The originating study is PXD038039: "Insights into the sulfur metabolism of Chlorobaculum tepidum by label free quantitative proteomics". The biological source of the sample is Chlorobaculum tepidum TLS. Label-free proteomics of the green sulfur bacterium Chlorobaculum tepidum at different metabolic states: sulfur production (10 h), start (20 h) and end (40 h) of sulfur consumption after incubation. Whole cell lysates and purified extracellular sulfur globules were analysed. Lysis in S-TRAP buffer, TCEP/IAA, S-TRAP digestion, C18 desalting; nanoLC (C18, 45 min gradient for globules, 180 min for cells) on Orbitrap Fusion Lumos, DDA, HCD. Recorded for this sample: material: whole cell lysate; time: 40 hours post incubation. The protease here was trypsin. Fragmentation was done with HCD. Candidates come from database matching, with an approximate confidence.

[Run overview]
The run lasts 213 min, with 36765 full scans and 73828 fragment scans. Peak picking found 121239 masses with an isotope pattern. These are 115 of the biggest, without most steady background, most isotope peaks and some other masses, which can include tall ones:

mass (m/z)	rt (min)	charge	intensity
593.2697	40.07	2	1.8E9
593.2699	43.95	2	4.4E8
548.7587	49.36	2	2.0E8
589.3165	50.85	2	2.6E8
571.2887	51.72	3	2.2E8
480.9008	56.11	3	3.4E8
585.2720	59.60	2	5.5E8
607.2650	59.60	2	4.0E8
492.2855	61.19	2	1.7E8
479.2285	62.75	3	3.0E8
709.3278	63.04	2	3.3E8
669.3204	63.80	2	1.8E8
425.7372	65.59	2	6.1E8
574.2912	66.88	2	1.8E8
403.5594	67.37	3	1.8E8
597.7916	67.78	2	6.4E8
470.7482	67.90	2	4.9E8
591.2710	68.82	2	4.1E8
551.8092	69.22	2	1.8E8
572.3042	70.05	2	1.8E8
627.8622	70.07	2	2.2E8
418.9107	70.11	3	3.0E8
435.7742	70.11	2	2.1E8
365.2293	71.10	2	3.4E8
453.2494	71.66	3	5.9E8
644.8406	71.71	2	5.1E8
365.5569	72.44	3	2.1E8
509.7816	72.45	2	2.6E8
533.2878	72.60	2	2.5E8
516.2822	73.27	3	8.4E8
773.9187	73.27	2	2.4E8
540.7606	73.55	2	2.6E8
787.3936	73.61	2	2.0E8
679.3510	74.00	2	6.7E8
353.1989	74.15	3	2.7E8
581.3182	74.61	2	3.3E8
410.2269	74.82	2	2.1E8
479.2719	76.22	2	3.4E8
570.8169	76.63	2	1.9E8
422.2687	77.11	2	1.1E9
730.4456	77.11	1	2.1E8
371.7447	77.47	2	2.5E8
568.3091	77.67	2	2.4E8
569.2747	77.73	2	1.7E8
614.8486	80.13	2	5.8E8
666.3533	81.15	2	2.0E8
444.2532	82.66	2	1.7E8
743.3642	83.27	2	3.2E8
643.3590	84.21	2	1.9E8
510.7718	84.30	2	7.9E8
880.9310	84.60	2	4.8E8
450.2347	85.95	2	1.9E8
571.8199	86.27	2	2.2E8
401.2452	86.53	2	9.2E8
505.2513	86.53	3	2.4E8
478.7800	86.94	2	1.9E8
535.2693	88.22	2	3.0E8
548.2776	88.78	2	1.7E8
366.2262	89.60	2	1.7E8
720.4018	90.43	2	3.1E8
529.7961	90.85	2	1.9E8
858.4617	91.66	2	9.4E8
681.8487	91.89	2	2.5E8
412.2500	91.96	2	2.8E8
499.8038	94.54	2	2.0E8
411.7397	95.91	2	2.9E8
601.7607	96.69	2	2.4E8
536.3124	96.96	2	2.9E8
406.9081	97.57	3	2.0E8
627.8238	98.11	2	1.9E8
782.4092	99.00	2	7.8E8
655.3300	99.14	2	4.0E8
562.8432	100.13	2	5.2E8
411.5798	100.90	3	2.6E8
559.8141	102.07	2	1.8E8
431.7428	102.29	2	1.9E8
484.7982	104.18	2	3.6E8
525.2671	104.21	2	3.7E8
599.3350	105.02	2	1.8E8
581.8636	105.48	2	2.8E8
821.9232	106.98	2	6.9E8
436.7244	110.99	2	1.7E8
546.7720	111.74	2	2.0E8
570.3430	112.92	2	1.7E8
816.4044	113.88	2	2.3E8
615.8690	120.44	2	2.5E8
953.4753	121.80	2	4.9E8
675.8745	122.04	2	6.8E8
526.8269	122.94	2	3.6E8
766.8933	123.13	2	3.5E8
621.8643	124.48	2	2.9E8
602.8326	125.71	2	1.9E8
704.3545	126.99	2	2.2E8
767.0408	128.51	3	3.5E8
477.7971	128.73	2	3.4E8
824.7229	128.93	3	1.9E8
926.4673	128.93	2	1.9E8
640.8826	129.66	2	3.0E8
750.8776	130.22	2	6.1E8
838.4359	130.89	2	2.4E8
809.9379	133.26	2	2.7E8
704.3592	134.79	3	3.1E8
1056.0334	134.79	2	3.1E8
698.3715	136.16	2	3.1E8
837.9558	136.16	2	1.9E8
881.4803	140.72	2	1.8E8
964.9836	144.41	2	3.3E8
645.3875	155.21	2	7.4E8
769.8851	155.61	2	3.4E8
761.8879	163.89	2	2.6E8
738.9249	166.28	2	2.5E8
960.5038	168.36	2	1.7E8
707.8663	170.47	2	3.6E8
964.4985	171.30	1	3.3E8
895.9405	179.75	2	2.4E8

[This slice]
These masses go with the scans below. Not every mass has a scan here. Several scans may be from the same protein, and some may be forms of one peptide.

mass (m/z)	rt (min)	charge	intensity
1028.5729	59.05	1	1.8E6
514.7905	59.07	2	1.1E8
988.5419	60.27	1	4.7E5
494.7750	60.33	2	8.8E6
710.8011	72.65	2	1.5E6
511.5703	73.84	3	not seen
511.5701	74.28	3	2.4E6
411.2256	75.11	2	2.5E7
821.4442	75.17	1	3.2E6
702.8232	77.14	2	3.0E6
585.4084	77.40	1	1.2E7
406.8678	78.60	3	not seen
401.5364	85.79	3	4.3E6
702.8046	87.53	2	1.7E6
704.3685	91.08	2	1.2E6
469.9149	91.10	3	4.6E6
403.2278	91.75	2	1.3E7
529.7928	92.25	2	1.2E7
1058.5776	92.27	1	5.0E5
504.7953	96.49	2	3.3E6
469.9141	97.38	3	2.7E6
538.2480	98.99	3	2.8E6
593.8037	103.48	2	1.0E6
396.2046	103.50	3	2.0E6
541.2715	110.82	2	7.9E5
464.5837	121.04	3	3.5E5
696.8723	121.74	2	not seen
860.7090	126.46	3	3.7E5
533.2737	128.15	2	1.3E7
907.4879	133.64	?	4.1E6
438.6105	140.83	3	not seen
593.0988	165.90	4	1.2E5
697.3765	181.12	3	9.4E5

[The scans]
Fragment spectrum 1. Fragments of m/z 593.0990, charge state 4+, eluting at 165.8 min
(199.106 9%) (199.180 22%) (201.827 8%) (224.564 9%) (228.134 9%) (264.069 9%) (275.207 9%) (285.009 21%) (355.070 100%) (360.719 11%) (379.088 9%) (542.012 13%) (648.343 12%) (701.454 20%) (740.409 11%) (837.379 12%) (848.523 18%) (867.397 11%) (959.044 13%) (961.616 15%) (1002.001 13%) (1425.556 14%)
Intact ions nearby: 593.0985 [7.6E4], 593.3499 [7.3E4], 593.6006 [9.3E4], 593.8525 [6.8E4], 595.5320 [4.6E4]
Putative peptide: ILGGIANM[Oxidation]NRLPAALFVVDIKK
Conf.: about even
Peak annotations: 199.180 [a(2)], 228.134 [internal LGG], 275.207 [y(2)], 701.454 [y(6)], 848.523 [y(7)], 961.616 [y(8)]

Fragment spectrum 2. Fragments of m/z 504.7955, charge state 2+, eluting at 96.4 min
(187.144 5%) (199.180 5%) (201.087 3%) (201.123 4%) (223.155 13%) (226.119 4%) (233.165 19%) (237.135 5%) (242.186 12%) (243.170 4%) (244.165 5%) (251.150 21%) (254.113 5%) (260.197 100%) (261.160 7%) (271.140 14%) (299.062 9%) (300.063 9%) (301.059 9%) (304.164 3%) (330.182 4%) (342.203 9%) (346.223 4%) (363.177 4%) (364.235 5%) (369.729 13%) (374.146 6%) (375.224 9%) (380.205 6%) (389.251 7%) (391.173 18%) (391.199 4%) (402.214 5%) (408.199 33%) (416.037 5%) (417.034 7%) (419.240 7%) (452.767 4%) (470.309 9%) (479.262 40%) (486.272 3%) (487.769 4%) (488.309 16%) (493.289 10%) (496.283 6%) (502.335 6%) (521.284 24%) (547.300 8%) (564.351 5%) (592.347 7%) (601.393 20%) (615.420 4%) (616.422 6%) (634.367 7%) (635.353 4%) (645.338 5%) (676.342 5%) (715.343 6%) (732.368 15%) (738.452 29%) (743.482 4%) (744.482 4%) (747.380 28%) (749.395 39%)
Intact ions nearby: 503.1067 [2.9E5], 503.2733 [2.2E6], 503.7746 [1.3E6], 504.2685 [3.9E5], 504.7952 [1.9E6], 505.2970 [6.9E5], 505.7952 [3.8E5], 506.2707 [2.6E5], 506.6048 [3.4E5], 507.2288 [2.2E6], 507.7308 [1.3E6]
Putative peptide: NGVHIIDLK
Conf.: almost certain
Peak annotations: 223.155 [internal HI-CO], 237.135 [internal VH], 242.186 [y(2)-H2O], 243.170 [y(2)-NH3], 251.150 [internal HI], 254.113 [b(3)-NH3], 260.197 [y(2)], 271.140 [b(3)], 342.203 [internal IID], 364.235 [internal HII], 369.729 [y(6)++], 375.224 [y(3)], 380.205 [a(4)], 391.173 [b(4)-NH3], 408.199 [b(4)], 479.262 [internal HIID], 488.309 [y(4)], 493.289 [a(5)], 496.283 [parent-NH3++], 521.284 [b(5)], 601.393 [y(5)], 634.367 [b(6)], 732.368 [b(7)-NH3], 738.452 [y(6)], 749.395 [b(7)]
Probable second peptide in the scan: M[Oxidation]DQLITLR, 2+, precursor 503.27. Ions: 389.251 [y(3)], 502.335 [y(4)], 615.420 [y(5)], 743.482 [y(6)]

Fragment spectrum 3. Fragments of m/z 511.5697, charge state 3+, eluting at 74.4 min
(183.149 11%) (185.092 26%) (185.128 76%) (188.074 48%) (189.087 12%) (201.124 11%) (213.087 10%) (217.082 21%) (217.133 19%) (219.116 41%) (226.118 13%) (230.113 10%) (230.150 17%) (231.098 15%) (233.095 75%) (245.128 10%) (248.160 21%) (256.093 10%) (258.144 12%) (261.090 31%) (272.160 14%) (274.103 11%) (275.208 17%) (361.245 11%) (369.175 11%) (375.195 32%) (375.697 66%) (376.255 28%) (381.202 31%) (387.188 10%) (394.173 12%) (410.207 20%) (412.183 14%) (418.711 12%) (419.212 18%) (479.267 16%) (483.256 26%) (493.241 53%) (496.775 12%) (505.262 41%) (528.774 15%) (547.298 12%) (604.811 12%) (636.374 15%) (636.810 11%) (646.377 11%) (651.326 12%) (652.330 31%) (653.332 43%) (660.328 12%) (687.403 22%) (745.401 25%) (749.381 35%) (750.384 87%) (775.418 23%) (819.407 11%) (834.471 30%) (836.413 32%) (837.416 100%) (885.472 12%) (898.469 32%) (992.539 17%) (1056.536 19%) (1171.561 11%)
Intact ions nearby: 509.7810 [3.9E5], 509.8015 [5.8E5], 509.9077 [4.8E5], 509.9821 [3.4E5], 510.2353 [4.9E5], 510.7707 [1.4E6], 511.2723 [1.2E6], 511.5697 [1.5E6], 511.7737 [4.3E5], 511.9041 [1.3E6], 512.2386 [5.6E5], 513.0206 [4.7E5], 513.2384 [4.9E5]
Putative peptide: METDGTFDM[Oxidation]ITKK
Conf.: almost certain
Peak annotations: 233.095 [a(2)], 261.090 [b(2)], 275.208 [y(2)], 376.255 [y(3)], 496.775 [y(9)-CH4SO++], 528.774 [y(9)++], 604.811 [y(11)-CH4SO++], 636.374 [y(5)], 636.810 [y(11)++], 687.403 [y(6)-CH4SO], 834.471 [y(7)-CH4SO], 898.469 [y(7)], 992.539 [y(9)-CH4SO], 1056.536 [y(9)], 1171.561 [y(10)]
Probable second peptide in the scan: ALSPFTQEK, 2+, precursor 510.77. Ions: 185.128 [b(2)], 272.160 [b(3)], 505.262 [y(4)], 652.330 [y(5)], 749.381 [y(6)], 836.413 [y(7)]

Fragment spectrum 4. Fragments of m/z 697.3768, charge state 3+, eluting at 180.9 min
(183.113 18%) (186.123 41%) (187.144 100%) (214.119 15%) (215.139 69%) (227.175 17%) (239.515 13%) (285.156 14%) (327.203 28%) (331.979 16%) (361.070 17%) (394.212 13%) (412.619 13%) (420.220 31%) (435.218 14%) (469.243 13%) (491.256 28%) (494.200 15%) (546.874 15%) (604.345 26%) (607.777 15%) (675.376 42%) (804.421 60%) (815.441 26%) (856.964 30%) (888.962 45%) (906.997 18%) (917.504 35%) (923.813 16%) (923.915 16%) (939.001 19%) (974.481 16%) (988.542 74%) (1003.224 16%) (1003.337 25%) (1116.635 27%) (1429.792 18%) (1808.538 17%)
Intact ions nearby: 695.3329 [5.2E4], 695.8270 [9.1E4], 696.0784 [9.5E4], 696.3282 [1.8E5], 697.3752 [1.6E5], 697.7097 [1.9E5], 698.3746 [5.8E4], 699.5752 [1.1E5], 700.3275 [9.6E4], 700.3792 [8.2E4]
Putative peptide: TLVM[Oxidation]AEEALKAIEAIASTGR
Conf.: almost certain
Peak annotations: 187.144 [a(2)], 215.139 [b(2)], 420.220 [y(4)], 491.256 [y(5)], 604.345 [y(6)], 675.376 [y(7)], 804.421 [y(8)], 815.441 [y(16)++], 856.964 [y(17)-CH4SO++], 888.962 [y(17)++], 917.504 [y(9)], 974.481 [b(9)], 988.542 [y(10)], 1116.635 [y(11)], 1429.792 [y(14)]

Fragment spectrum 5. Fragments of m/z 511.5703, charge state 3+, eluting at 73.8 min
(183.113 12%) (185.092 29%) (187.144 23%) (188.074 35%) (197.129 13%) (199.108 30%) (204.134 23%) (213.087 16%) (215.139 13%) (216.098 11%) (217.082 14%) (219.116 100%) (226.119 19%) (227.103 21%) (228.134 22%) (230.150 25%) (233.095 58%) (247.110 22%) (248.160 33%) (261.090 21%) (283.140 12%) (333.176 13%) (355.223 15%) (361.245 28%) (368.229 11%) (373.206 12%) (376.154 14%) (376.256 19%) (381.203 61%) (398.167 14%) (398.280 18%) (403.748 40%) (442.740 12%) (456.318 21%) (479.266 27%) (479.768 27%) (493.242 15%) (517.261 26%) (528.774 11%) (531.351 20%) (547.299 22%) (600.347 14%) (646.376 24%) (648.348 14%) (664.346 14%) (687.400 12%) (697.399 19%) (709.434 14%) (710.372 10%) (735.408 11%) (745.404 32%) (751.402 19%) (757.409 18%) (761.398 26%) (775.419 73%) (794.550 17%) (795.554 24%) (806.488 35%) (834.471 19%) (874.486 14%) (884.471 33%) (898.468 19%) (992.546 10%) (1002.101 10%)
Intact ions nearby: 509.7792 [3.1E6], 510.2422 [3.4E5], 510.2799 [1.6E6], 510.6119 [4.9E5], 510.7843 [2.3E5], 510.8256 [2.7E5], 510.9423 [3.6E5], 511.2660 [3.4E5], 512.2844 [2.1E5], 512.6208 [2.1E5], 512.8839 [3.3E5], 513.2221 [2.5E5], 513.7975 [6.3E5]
Same precursor as scan 3. The peaks in common include scan 3's b(2), y(3), y(7) and y(9)++.
Putative peptide: METDGTFDM[Oxidation]ITKK
Conf.: highly likely
Peak annotations: 233.095 [a(2)], 261.090 [b(2)], 376.256 [y(3)], 528.774 [y(9)++], 687.400 [y(6)-CH4SO], 751.402 [y(6)], 834.471 [y(7)-CH4SO], 898.468 [y(7)], 992.546 [y(9)-CH4SO]

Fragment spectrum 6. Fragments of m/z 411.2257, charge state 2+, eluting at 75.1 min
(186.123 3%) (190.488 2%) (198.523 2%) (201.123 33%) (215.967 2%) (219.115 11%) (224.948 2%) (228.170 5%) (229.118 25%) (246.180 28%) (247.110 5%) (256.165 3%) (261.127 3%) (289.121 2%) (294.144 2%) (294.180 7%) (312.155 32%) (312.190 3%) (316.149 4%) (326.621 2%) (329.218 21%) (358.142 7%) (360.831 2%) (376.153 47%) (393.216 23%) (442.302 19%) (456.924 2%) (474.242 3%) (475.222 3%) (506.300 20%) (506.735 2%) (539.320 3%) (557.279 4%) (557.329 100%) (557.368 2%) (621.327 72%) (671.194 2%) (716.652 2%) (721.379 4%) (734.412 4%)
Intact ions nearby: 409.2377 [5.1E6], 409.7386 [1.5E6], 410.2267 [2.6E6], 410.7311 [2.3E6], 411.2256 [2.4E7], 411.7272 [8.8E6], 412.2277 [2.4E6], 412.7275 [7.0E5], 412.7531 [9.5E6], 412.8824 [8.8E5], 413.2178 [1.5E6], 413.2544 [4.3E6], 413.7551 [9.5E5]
Putative peptide: SIDLM[Oxidation]VK
Conf.: almost certain
Peak annotations: 201.123 [b(2)], 228.170 [y(2)-H2O], 246.180 [y(2)], 316.149 [b(3)], 329.218 [y(3)-CH4SO], 376.153 [internal DLM[Oxidation]], 393.216 [y(3)], 442.302 [y(4)-CH4SO], 475.222 [internal DLM[Oxidation]V], 506.300 [y(4)], 557.329 [y(5)-CH4SO], 621.327 [y(5)], 734.412 [y(6)]

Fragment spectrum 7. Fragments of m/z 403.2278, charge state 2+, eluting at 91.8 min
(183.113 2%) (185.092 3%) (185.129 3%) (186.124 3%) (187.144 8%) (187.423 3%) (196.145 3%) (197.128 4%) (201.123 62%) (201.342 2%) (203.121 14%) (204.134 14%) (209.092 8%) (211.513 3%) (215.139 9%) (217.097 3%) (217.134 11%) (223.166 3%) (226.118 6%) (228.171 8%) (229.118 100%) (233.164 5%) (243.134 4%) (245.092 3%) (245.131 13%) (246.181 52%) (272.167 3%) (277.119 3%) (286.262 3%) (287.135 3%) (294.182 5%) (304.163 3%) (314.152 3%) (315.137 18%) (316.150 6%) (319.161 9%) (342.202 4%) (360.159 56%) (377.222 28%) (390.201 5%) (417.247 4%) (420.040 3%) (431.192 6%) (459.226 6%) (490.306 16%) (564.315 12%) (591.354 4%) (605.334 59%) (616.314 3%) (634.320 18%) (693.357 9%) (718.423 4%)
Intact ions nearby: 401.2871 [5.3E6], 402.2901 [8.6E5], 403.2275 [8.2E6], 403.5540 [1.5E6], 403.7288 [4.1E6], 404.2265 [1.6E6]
Against scan 6, this peptide measures about 16.00 Da lighter. Recurring here: that scan's b(2), b(3) and y(2). Moved by the same mass: scan 6's y(3) to 377.222, y(4) to 490.306, y(5) to 605.334, y(6) to 718.423.
Putative peptide: SIDLMVK
Conf.: almost certain
Peak annotations: 183.113 [b(2)-H2O], 201.123 [b(2)], 228.171 [y(2)-H2O], 246.181 [y(2)], 316.150 [b(3)], 342.202 [internal IDL], 360.159 [internal DLM], 377.222 [y(3)], 459.226 [internal DLMV], 490.306 [y(4)], 605.334 [y(5)], 718.423 [y(6)]

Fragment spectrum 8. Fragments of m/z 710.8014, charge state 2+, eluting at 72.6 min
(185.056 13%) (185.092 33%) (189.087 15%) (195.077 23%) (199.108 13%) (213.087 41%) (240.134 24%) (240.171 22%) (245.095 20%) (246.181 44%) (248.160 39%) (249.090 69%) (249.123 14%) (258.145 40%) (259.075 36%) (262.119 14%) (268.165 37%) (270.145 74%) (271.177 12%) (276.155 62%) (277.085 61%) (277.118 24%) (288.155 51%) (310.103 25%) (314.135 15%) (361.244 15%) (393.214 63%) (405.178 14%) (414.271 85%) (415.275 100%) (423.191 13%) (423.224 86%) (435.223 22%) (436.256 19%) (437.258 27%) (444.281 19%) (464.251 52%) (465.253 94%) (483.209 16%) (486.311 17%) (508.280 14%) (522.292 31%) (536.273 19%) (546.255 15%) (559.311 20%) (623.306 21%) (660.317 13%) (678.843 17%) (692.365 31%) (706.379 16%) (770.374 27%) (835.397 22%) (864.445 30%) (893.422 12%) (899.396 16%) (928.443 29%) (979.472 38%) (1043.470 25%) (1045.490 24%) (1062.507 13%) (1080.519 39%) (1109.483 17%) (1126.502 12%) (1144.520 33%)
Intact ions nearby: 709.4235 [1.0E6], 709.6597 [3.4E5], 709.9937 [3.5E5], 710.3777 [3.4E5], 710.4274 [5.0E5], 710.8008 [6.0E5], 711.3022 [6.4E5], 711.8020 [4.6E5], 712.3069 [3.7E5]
Putative peptide: M[Oxidation]ETDGTFDM[Oxidation]ITK
Conf.: almost certain
Peak annotations: 213.087 [b(2)-CH4SO], 248.160 [y(2)], 249.090 [a(2)], 259.075 [b(2)-H2O], 277.085 [b(2)], 314.135 [b(3)-CH4SO], 361.244 [y(3)], 444.281 [y(4)-CH4SO], 508.280 [y(4)], 559.311 [y(5)-CH4SO], 623.306 [y(5)], 706.379 [y(6)-CH4SO], 770.374 [y(6)], 864.445 [y(8)-CH4SO], 928.443 [y(8)], 979.472 [y(9)-CH4SO], 1043.470 [y(9)], 1080.519 [y(10)-CH4SO], 1126.502 [y(10)-H2O], 1144.520 [y(10)]

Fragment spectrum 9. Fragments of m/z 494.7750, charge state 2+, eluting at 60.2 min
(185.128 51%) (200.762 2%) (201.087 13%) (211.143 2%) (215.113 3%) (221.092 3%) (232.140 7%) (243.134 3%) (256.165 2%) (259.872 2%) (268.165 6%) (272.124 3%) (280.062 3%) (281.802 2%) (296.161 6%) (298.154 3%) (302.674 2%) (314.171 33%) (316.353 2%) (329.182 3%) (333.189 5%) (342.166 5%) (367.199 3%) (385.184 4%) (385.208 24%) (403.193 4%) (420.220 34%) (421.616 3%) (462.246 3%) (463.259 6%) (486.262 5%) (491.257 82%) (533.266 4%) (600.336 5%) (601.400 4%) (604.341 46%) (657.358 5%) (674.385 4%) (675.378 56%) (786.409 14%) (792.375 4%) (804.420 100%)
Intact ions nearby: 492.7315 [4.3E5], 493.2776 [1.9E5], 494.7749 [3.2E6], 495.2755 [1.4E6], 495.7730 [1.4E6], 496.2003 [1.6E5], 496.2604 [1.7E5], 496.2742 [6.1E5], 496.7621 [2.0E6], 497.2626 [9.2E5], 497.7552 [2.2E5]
Compared with scan 4, this peptide measures about 1101.57 Da lighter. Recurring here: that scan's y(4), y(5), y(6), y(7) and y(8).
Putative peptide: AIEAIASTGR
Conf.: almost certain
Peak annotations: 185.128 [b(2)], 201.087 [internal EA], 215.113 [y(2)-NH3], 232.140 [y(2)], 243.134 [internal IE], 256.165 [internal AIA], 296.161 [b(3)-H2O], 302.674 [y(6)++], 314.171 [b(3)], 333.189 [y(3)], 367.199 [b(4)-H2O], 385.208 [b(4)], 403.193 [y(4)-NH3], 420.220 [y(4)], 486.262 [parent-NH3++], 491.257 [y(5)], 604.341 [y(6)], 675.378 [y(7)], 786.409 [y(8)-H2O], 804.420 [y(8)]

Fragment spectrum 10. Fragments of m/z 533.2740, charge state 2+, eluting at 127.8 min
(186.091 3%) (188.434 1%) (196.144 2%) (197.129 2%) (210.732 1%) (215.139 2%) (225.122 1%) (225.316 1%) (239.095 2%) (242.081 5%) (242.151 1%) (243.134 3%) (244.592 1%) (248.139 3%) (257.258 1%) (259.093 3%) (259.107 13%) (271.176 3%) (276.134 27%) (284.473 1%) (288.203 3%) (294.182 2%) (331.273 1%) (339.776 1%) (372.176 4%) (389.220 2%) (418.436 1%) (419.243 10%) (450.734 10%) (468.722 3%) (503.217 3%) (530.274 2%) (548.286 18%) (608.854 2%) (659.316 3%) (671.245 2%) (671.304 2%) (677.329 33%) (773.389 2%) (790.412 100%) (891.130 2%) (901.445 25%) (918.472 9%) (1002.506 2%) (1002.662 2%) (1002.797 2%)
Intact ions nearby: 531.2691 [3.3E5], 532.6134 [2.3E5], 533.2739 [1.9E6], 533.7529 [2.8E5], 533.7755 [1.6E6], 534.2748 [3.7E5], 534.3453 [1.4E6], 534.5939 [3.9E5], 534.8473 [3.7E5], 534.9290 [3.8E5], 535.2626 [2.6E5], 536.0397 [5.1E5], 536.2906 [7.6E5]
Putative peptide: FQLEEMLR
Conf.: almost certain
Peak annotations: 215.139 [internal LE-CO], 225.122 [internal LE-H2O], 242.151 [internal QL], 243.134 [internal LE], 248.139 [a(2)], 259.093 [internal EE], 259.107 [b(2)-NH3], 271.176 [y(2)-NH3], 276.134 [b(2)], 288.203 [y(2)], 372.176 [internal LEE], 389.220 [b(3)], 419.243 [y(3)], 450.734 [y(7)-H2O++], 503.217 [internal LEEM], 530.274 [y(4)-H2O], 548.286 [y(4)], 659.316 [y(5)-H2O], 677.329 [y(5)], 773.389 [y(6)-NH3], 790.412 [y(6)], 901.445 [y(7)-NH3], 918.472 [y(7)]

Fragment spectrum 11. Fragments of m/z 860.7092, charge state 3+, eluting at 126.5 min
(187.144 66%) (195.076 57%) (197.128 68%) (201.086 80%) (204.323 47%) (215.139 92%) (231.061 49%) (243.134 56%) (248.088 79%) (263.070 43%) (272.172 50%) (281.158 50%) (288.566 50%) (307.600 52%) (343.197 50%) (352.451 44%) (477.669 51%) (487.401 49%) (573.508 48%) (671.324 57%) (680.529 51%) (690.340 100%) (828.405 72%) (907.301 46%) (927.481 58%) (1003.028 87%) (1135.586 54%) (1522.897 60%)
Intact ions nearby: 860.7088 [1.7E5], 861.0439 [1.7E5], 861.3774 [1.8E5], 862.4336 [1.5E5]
Putative peptide: TLQVEQEVLAEM[Oxidation]DEAAEEETAND
Conf.: about even
Peak annotations: 187.144 [a(2)], 197.128 [b(2)-H2O], 215.139 [b(2)], 231.061 [y(2)-NH3], 248.088 [y(2)], 343.197 [b(3)], 828.405 [b(7)], 927.481 [b(8)]

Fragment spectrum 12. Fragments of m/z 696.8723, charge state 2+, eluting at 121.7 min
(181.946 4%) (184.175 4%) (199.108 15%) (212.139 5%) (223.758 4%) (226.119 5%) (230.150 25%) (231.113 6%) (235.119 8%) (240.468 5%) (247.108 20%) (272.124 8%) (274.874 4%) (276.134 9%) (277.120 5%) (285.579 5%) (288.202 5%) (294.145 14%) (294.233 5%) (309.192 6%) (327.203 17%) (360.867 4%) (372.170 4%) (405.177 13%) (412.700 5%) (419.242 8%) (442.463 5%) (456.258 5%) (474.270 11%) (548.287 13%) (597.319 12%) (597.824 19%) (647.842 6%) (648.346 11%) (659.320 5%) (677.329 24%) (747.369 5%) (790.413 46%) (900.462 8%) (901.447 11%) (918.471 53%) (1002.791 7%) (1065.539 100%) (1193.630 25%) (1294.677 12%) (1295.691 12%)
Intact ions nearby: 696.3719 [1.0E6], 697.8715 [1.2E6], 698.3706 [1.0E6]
Putative peptide: PTKFQLEEMLR isolated at M+1
Conf.: almost certain
Peak annotations: 199.108 [b(2)], 212.139 [internal TK-H2O], 230.150 [internal TK], 276.134 [internal FQ], 288.202 [y(2)], 309.192 [b(3)-H2O], 327.203 [b(3)], 419.242 [y(3)], 456.258 [b(4)-H2O], 474.270 [b(4)], 548.287 [y(4)], 597.319 [y(9)++], 597.824 [y(9)++ isotope], 647.842 [y(10)++], 648.346 [y(10)++ isotope], 659.320 [y(5)-H2O], 677.329 [y(5)], 790.413 [y(6)], 900.462 [y(7)-H2O], 901.447 [y(7)-NH3], 918.471 [y(7)], 1065.539 [y(8)], 1193.630 [y(9)], 1294.677 [y(10)], 1295.691 [y(10) isotope]

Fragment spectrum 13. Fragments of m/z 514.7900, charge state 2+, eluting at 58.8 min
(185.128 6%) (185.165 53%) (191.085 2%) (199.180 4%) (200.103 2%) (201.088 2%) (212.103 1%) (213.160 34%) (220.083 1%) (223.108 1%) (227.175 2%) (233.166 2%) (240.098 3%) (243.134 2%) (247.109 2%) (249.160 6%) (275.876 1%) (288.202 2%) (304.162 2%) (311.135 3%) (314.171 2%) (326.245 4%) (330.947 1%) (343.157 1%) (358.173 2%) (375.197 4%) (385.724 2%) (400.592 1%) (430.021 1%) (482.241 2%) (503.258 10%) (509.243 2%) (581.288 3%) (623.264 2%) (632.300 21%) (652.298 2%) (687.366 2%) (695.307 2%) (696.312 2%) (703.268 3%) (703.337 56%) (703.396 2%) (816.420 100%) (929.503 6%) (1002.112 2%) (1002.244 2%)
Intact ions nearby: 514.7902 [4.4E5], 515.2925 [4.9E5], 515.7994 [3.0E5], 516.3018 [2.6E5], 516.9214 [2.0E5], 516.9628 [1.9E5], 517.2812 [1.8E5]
Putative peptide: VIIAEQAER
Conf.: almost certain
Peak annotations: 185.128 [internal IA], 185.165 [a(2)], 199.180 [internal II-CO], 200.103 [internal QA], 201.088 [internal AE], 213.160 [b(2)], 227.175 [internal II], 304.162 [y(2)], 314.171 [internal IAE], 326.245 [b(3)], 358.173 [y(3)-NH3], 375.197 [y(3)], 503.258 [y(4)], 632.300 [y(5)], 703.337 [y(6)], 816.420 [y(7)], 929.503 [y(8)]

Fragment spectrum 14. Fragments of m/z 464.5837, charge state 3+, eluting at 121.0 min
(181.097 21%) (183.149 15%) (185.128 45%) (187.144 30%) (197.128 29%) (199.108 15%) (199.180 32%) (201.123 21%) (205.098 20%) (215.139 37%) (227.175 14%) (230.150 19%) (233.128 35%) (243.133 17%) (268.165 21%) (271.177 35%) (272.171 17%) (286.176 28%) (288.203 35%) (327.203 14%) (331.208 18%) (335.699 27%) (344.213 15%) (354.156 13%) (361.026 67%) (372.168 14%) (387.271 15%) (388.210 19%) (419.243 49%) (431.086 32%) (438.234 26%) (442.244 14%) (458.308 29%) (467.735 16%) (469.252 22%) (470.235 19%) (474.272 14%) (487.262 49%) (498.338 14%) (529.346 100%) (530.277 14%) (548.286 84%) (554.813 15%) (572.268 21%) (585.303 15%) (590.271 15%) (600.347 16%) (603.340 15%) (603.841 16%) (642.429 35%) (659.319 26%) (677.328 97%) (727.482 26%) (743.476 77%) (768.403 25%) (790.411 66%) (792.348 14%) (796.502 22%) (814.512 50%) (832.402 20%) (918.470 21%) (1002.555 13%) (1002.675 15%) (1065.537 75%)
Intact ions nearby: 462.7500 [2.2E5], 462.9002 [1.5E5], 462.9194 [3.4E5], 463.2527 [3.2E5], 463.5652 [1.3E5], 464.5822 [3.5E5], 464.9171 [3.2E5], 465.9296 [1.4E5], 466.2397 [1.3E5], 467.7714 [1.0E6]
Relative to scan 10, this peptide measures about 326.20 Da heavier. The peaks in common include scan 10's y(2), y(3), y(4), y(5), y(6) and y(7).
Putative peptide: PTKFQLEEMLR
Conf.: almost certain
Peak annotations: 181.097 [b(2)-H2O], 199.108 [b(2)], 271.177 [y(2)-NH3], 288.203 [y(2)], 327.203 [b(3)], 419.243 [y(3)], 474.272 [b(4)], 530.277 [y(4)-H2O], 548.286 [y(4)], 585.303 [b(5)-NH3], 659.319 [y(5)-H2O], 677.328 [y(5)], 790.411 [y(6)], 918.470 [y(7)], 1065.537 [y(8)]

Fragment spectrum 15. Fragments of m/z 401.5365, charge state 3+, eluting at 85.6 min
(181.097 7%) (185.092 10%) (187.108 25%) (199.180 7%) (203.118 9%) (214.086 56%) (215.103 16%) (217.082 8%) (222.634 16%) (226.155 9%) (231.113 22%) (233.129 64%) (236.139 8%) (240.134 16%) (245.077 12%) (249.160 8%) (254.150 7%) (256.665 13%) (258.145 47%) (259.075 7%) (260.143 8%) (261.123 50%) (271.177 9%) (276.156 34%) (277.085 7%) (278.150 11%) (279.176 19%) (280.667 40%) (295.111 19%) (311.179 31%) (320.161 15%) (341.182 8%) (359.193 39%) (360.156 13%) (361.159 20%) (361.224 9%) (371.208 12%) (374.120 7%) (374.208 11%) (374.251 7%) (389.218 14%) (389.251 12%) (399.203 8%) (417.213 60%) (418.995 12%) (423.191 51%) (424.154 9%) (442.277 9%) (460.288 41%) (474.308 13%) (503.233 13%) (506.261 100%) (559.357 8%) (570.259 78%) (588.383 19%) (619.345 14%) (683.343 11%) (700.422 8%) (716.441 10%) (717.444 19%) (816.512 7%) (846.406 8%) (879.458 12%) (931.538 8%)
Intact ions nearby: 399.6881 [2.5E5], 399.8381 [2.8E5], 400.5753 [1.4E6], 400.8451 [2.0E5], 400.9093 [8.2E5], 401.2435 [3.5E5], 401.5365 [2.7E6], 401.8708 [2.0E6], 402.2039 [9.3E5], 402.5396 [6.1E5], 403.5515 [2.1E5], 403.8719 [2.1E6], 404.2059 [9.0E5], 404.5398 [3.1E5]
Putative peptide: MKPYIFM[Oxidation]EK
Conf.: almost certain
Peak annotations: 258.145 [y(2)-H2O], 260.143 [b(2)], 276.156 [y(2)], 359.193 [y(3)-CH4SO], 423.191 [y(3)], 503.233 [b(4)-NH3], 506.261 [y(4)-CH4SO], 570.259 [y(4)], 619.345 [y(5)-CH4SO], 683.343 [y(5)], 846.406 [y(6)], 879.458 [y(7)-CH4SO]

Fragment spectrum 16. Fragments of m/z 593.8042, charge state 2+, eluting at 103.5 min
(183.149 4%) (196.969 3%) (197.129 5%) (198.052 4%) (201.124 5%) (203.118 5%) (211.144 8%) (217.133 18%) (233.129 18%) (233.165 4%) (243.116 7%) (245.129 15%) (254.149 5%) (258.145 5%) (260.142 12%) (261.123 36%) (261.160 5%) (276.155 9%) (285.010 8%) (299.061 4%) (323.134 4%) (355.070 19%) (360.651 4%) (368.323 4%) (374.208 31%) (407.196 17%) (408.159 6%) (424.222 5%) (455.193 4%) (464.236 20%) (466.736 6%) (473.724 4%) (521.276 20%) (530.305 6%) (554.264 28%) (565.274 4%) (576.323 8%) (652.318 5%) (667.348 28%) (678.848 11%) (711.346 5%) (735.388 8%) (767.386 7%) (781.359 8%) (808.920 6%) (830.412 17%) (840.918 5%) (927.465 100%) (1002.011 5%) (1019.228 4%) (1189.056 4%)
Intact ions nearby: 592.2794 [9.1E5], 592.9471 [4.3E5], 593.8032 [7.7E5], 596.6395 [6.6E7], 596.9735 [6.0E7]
Compared with scan 15, the neutral mass is about 15.99 Da lighter. Recurring here: scan 15's b(2) and y(2). Moved by the same mass: that scan's y(3) to 407.196, y(4) to 554.264, y(5) to 667.348, y(6) to 830.412.
Putative peptide: MKPYIFMEK
Conf.: almost certain
Peak annotations: 233.129 [internal PY-CO], 233.165 [internal IF-CO], 243.116 [b(2)-NH3], 258.145 [y(2)-H2O], 260.142 [b(2)], 261.123 [internal PY], 261.160 [internal IF], 276.155 [y(2)], 374.208 [internal PYI], 407.196 [y(3)], 408.159 [internal FME], 424.222 [internal YIF], 464.236 [y(7)++], 521.276 [internal PYIF], 554.264 [y(4)], 652.318 [internal PYIFM], 667.348 [y(5)], 781.359 [internal PYIFME], 830.412 [y(6)], 927.465 [y(7)]

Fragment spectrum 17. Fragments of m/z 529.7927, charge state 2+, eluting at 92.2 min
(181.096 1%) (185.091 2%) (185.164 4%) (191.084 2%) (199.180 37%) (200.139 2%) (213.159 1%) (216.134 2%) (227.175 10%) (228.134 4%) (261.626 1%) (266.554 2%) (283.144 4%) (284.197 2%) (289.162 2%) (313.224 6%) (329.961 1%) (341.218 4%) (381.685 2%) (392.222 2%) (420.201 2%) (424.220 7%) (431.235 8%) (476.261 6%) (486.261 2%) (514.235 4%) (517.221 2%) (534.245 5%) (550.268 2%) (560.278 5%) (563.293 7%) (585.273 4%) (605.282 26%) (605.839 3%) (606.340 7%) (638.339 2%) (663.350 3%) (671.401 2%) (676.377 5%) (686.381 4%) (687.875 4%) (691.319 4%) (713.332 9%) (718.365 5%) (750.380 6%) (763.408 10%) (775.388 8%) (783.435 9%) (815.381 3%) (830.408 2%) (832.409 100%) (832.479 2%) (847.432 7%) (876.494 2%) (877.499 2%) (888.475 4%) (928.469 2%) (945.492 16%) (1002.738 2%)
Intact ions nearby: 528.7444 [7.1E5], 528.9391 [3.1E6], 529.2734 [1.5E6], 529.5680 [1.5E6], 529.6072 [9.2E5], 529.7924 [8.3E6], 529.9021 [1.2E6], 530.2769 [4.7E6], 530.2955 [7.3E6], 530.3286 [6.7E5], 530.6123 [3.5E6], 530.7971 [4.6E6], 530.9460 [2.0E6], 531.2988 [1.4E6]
Putative peptide: ILGGIANMNR
Conf.: almost certain
Peak annotations: 199.180 [a(2)], 227.175 [b(2)], 228.134 [internal LGG], 284.197 [b(3)], 289.162 [y(2)], 313.224 [a(4)], 341.218 [b(4)], 420.201 [y(3)], 517.221 [y(4)-NH3], 534.245 [y(4)], 605.282 [y(5)], 718.365 [y(6)], 775.388 [y(7)], 815.381 [y(8)-NH3], 832.409 [y(8)], 928.469 [y(9)-NH3], 945.492 [y(9)]
Probable second peptide in the scan: QRNDAQISLSPGFR, 3+, precursor 530.28. Ions: 476.261 [y(4)], 514.235 [b(4)], 563.293 [y(5)], 585.273 [b(5)], 676.377 [y(6)], 713.332 [b(6)], 763.408 [y(7)], 876.494 [y(8)]

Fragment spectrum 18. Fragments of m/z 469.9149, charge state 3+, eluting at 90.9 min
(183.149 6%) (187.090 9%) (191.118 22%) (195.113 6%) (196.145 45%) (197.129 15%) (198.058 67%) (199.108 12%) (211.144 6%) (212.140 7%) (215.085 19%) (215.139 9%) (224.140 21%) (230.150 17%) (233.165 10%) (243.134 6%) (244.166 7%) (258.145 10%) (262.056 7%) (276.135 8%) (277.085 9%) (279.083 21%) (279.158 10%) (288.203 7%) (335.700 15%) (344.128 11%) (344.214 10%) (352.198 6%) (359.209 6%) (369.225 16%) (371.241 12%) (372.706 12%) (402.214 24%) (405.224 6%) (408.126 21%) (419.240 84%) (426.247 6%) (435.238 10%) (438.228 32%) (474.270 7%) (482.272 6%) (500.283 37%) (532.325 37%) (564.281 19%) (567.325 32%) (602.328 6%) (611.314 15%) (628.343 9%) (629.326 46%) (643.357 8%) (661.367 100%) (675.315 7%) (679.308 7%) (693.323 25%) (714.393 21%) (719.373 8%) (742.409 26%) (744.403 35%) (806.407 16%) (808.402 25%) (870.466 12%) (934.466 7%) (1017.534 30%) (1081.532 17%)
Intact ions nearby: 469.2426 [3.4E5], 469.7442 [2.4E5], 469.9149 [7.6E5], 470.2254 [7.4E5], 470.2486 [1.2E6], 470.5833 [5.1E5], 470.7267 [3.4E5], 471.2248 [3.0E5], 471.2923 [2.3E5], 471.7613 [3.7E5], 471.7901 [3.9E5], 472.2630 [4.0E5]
Relative to scan 14, this peptide measures about 15.99 Da heavier. Recurring here: that scan's b(2), b(4) and y(2). Shifted by that mass: that scan's y(3) to 435.238, y(4) to 564.281, y(5) to 693.323, y(6) to 806.407, y(7) to 934.466.
Putative peptide: PTKFQLEEM[Oxidation]LR
Conf.: highly likely
Peak annotations: 199.108 [b(2)], 288.203 [y(2)], 371.241 [y(3)-CH4SO], 435.238 [y(3)], 474.270 [b(4)], 500.283 [y(4)-CH4SO], 564.281 [y(4)], 602.328 [b(5)], 629.326 [y(5)-CH4SO], 675.315 [y(5)-H2O], 693.323 [y(5)], 742.409 [y(6)-CH4SO], 806.407 [y(6)], 870.466 [y(7)-CH4SO], 934.466 [y(7)], 1017.534 [y(8)-CH4SO], 1081.532 [y(8)]
Probable second peptide in the scan: MM[Oxidation]EIPFR, 2+, precursor 470.23. Ions: 279.083 [b(2)], 408.126 [b(3)], 419.240 [y(3)], 532.325 [y(4)], 661.367 [y(5)], 808.402 [y(6)]

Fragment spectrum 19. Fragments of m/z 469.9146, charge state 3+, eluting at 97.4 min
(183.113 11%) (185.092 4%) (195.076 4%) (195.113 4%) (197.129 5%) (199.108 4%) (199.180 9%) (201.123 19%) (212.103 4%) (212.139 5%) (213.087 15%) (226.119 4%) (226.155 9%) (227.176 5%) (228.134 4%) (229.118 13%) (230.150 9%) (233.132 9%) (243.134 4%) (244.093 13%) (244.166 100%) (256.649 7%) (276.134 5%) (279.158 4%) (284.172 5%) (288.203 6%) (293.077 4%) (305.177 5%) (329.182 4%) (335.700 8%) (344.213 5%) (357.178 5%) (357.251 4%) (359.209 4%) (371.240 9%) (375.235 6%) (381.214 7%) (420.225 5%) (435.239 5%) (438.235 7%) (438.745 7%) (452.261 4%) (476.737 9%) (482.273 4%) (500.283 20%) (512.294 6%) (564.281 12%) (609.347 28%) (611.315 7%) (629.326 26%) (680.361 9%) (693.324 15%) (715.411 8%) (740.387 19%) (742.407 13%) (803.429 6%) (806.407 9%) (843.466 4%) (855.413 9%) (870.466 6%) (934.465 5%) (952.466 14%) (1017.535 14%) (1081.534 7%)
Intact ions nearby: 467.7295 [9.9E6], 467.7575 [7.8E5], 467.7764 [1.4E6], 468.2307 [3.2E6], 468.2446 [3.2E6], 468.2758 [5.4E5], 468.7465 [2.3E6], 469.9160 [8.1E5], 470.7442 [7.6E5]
The same precursor as scan 18, but 7 min later. The peaks in common include that scan's b(2), y(2), y(3), y(4), y(5), y(6), y(7) and y(8).
Putative peptide: PTKFQLEEM[Oxidation]LR
Conf.: highly likely
Peak annotations: 199.108 [b(2)], 288.203 [y(2)], 371.240 [y(3)-CH4SO], 435.239 [y(3)], 500.283 [y(4)-CH4SO], 564.281 [y(4)], 629.326 [y(5)-CH4SO], 693.324 [y(5)], 715.411 [b(6)], 742.407 [y(6)-CH4SO], 806.407 [y(6)], 870.466 [y(7)-CH4SO], 934.465 [y(7)], 1017.535 [y(8)-CH4SO], 1081.534 [y(8)]

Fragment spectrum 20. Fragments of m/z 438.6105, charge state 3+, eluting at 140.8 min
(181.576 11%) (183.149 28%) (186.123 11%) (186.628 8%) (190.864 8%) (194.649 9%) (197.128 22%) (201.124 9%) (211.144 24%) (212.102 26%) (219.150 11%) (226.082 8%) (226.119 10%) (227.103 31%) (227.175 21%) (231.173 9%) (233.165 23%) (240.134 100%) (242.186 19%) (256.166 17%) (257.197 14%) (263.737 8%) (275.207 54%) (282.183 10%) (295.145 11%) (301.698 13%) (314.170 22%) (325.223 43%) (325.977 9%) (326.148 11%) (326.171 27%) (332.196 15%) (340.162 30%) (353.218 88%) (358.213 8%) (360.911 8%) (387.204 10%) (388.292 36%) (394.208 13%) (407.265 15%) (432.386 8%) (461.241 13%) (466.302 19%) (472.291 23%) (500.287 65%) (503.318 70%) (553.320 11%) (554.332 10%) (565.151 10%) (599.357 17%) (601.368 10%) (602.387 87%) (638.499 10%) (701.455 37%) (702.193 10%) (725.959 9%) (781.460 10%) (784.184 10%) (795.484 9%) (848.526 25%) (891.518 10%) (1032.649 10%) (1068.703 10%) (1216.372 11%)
Putative peptide: LPAALFVVDIKK
Conf.: almost certain
Peak annotations: 183.149 [a(2)], 194.649 [y(3)++], 211.144 [b(2)], 240.134 [internal PAA], 256.166 [internal AAL], 257.197 [y(2)-H2O], 275.207 [y(2)], 282.183 [b(3)], 301.698 [y(5)++], 314.170 [internal VVD], 325.223 [a(4)], 332.196 [internal ALF], 353.218 [b(4)], 388.292 [y(3)], 461.241 [internal FVVD], 466.302 [b(5)], 500.287 [internal PAALF], 503.318 [y(4)], 599.357 [internal PAALFV], 602.387 [y(5)], 701.455 [y(6)], 848.526 [y(7)], 1032.649 [y(9)]

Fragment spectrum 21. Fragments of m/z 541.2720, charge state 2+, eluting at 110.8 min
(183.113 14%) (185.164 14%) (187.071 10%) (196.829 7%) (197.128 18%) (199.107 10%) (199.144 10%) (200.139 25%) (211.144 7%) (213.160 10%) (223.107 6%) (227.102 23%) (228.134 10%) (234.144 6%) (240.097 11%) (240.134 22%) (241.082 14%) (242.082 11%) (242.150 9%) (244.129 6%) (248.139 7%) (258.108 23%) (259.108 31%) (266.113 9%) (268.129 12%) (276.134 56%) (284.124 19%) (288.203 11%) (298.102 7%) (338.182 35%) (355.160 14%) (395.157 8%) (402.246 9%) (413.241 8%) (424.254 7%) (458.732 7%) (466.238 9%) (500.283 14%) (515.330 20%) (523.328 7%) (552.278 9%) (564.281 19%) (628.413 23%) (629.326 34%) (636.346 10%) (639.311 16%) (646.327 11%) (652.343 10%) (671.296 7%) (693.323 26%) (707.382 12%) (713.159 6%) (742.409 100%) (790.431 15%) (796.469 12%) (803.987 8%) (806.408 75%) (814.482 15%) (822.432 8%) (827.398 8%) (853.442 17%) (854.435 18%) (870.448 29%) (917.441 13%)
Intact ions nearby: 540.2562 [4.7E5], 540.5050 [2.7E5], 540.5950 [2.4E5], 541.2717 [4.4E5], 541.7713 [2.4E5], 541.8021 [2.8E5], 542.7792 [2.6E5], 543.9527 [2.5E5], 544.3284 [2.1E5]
Relative to scan 10, this peptide measures about 16.00 Da heavier. The peaks in common include scan 10's b(2) and y(2). Moved by the same mass: scan 10's y(4) to 564.281, y(5) to 693.323, y(6) to 806.408.
Putative peptide: FQLEEM[Oxidation]LR
Conf.: almost certain
Peak annotations: 248.139 [a(2)], 259.108 [b(2)-NH3], 276.134 [b(2)], 288.203 [y(2)], 458.732 [y(7)-H2O++], 500.283 [y(4)-CH4SO], 564.281 [y(4)], 629.326 [y(5)-CH4SO], 693.323 [y(5)], 742.409 [y(6)-CH4SO], 806.408 [y(6)], 917.441 [y(7)-NH3]
Probable second peptide in the scan: LVYAGISGFR, 2+, precursor 541.80. Ions: 213.160 [b(2)], 466.238 [y(4)], 636.346 [y(6)], 707.382 [y(7)], 870.448 [y(8)]

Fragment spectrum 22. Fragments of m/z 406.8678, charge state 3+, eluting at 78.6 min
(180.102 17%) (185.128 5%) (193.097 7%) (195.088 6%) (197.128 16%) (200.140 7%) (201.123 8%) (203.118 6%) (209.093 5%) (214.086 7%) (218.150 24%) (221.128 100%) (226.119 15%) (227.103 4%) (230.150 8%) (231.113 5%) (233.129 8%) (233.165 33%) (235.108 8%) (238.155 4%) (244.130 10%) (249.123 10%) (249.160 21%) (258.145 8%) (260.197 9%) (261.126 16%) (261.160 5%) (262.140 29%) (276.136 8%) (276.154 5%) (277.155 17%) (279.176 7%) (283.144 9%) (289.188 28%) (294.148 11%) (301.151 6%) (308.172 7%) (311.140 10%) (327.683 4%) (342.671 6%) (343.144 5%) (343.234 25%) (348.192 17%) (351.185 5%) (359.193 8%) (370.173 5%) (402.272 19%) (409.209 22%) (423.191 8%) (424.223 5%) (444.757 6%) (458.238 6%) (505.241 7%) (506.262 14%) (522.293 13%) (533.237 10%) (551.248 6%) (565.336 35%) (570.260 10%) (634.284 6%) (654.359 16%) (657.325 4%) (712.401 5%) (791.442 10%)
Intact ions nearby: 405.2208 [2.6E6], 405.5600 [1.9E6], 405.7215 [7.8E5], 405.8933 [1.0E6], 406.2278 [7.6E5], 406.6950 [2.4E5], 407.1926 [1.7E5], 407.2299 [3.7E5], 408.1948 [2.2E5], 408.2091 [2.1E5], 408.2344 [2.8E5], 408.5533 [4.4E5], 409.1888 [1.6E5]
Relative to scan 15, this peptide measures about 15.99 Da heavier. Recurring here: scan 15's y(2), y(3) and y(4). Shifted by that mass: that scan's b(2) to 276.136.
Putative peptide: M[Oxidation]KPYIFM[Oxidation]EK
Conf.: highly likely
Peak annotations: 258.145 [y(2)-H2O], 276.136 [b(2)], 276.154 [y(2)], 359.193 [y(3)-CH4SO], 423.191 [y(3)], 506.262 [y(4)-CH4SO], 570.260 [y(4)]

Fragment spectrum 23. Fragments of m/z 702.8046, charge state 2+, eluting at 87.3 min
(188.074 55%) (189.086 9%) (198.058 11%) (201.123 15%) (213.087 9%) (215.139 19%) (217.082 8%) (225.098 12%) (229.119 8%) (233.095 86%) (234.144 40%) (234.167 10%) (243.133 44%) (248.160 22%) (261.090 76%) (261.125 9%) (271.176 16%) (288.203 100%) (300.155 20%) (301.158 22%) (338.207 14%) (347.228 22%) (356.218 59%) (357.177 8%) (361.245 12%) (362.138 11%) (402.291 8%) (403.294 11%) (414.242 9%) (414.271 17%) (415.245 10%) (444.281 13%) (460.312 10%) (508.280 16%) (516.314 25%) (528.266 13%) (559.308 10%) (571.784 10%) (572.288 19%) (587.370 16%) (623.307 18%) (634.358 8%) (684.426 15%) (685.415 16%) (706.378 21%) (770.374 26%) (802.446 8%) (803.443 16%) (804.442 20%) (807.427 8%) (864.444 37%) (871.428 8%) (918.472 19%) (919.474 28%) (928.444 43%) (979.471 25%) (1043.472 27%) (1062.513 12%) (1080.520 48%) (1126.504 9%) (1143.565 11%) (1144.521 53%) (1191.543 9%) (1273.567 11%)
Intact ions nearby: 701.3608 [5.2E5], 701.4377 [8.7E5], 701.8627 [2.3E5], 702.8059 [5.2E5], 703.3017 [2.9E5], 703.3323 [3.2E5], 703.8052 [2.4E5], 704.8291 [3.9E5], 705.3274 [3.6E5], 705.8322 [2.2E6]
Relative to scan 8, the neutral mass is about 15.99 Da lighter. The peaks in common include scan 8's y(2), y(3), y(4), y(5), y(6), y(8), y(9) and y(10). Moved by the same mass: that scan's b(2) to 261.090.
Putative peptide: METDGTFDM[Oxidation]ITK
Conf.: almost certain
Peak annotations: 233.095 [a(2)], 248.160 [y(2)], 261.090 [b(2)], 361.245 [y(3)], 362.138 [b(3)], 444.281 [y(4)-CH4SO], 508.280 [y(4)], 559.308 [y(5)-CH4SO], 623.307 [y(5)], 706.378 [y(6)-CH4SO], 770.374 [y(6)], 807.427 [y(7)-CH4SO], 864.444 [y(8)-CH4SO], 871.428 [y(7)], 928.444 [y(8)], 979.471 [y(9)-CH4SO], 1043.472 [y(9)], 1080.520 [y(10)-CH4SO], 1126.504 [y(10)-H2O], 1144.521 [y(10)], 1273.567 [y(11)]

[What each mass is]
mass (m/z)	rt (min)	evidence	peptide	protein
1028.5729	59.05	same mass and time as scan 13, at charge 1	VIIAEQAER	rpsB
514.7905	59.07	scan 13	VIIAEQAER	rpsB
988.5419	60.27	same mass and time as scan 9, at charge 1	AIEAIASTGR	rpsB
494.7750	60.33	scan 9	AIEAIASTGR	rpsB
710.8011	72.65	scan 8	M[Oxidation]ETDGTFDM[Oxidation]ITK	rpsB
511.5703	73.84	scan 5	METDGTFDM[Oxidation]ITKK	rpsB
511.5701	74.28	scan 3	METDGTFDM[Oxidation]ITKK	rpsB
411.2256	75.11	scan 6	SIDLM[Oxidation]VK	rpsB
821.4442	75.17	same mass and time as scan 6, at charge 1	SIDLM[Oxidation]VK	rpsB
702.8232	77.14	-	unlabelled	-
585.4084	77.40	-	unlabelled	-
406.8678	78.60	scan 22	M[Oxidation]KPYIFM[Oxidation]EK	rpsB
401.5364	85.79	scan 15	MKPYIFM[Oxidation]EK	rpsB
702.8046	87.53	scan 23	METDGTFDM[Oxidation]ITK	rpsB
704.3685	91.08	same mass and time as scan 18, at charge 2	PTKFQLEEM[Oxidation]LR	rpsB
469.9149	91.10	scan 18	PTKFQLEEM[Oxidation]LR	rpsB
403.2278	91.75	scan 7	SIDLMVK	rpsB
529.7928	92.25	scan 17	ILGGIANMNR	rpsB
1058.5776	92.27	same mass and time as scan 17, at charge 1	ILGGIANMNR	rpsB
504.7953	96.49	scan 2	NGVHIIDLK	rpsB
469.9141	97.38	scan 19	PTKFQLEEM[Oxidation]LR	rpsB
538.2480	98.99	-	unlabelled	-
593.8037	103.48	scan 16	MKPYIFMEK	rpsB
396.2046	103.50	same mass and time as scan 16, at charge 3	MKPYIFMEK	rpsB
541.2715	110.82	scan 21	FQLEEM[Oxidation]LR	rpsB
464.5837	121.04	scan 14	PTKFQLEEMLR	rpsB
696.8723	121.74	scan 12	PTKFQLEEMLR isolated at M+1	rpsB
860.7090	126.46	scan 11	TLQVEQEVLAEM[Oxidation]DEAAEEETAND (uncertain)	rpsB, if the peptide is right
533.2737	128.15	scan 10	FQLEEMLR	rpsB
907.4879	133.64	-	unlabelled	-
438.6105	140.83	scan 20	LPAALFVVDIKK	rpsB
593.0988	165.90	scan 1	ILGGIANM[Oxidation]NRLPAALFVVDIKK (uncertain)	rpsB, if the peptide is right
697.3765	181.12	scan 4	TLVM[Oxidation]AEEALKAIEAIASTGR	rpsB

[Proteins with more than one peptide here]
- Scans 2, 3, 4, 5, 6, 7, 8, 9, 10, 12, 13, 14, 15, 16, 17, 18, 19, 20, 21, 22 and 23: 12 peptides of Small ribosomal subunit protein uS2 (rpsB, Q8KBK6). These scans cover residues 2-12, 28-45, 47-66, 79-87, 121-133, 148-169 and 210-216 of its 249 residues. Scans 1 and 11 may belong here too.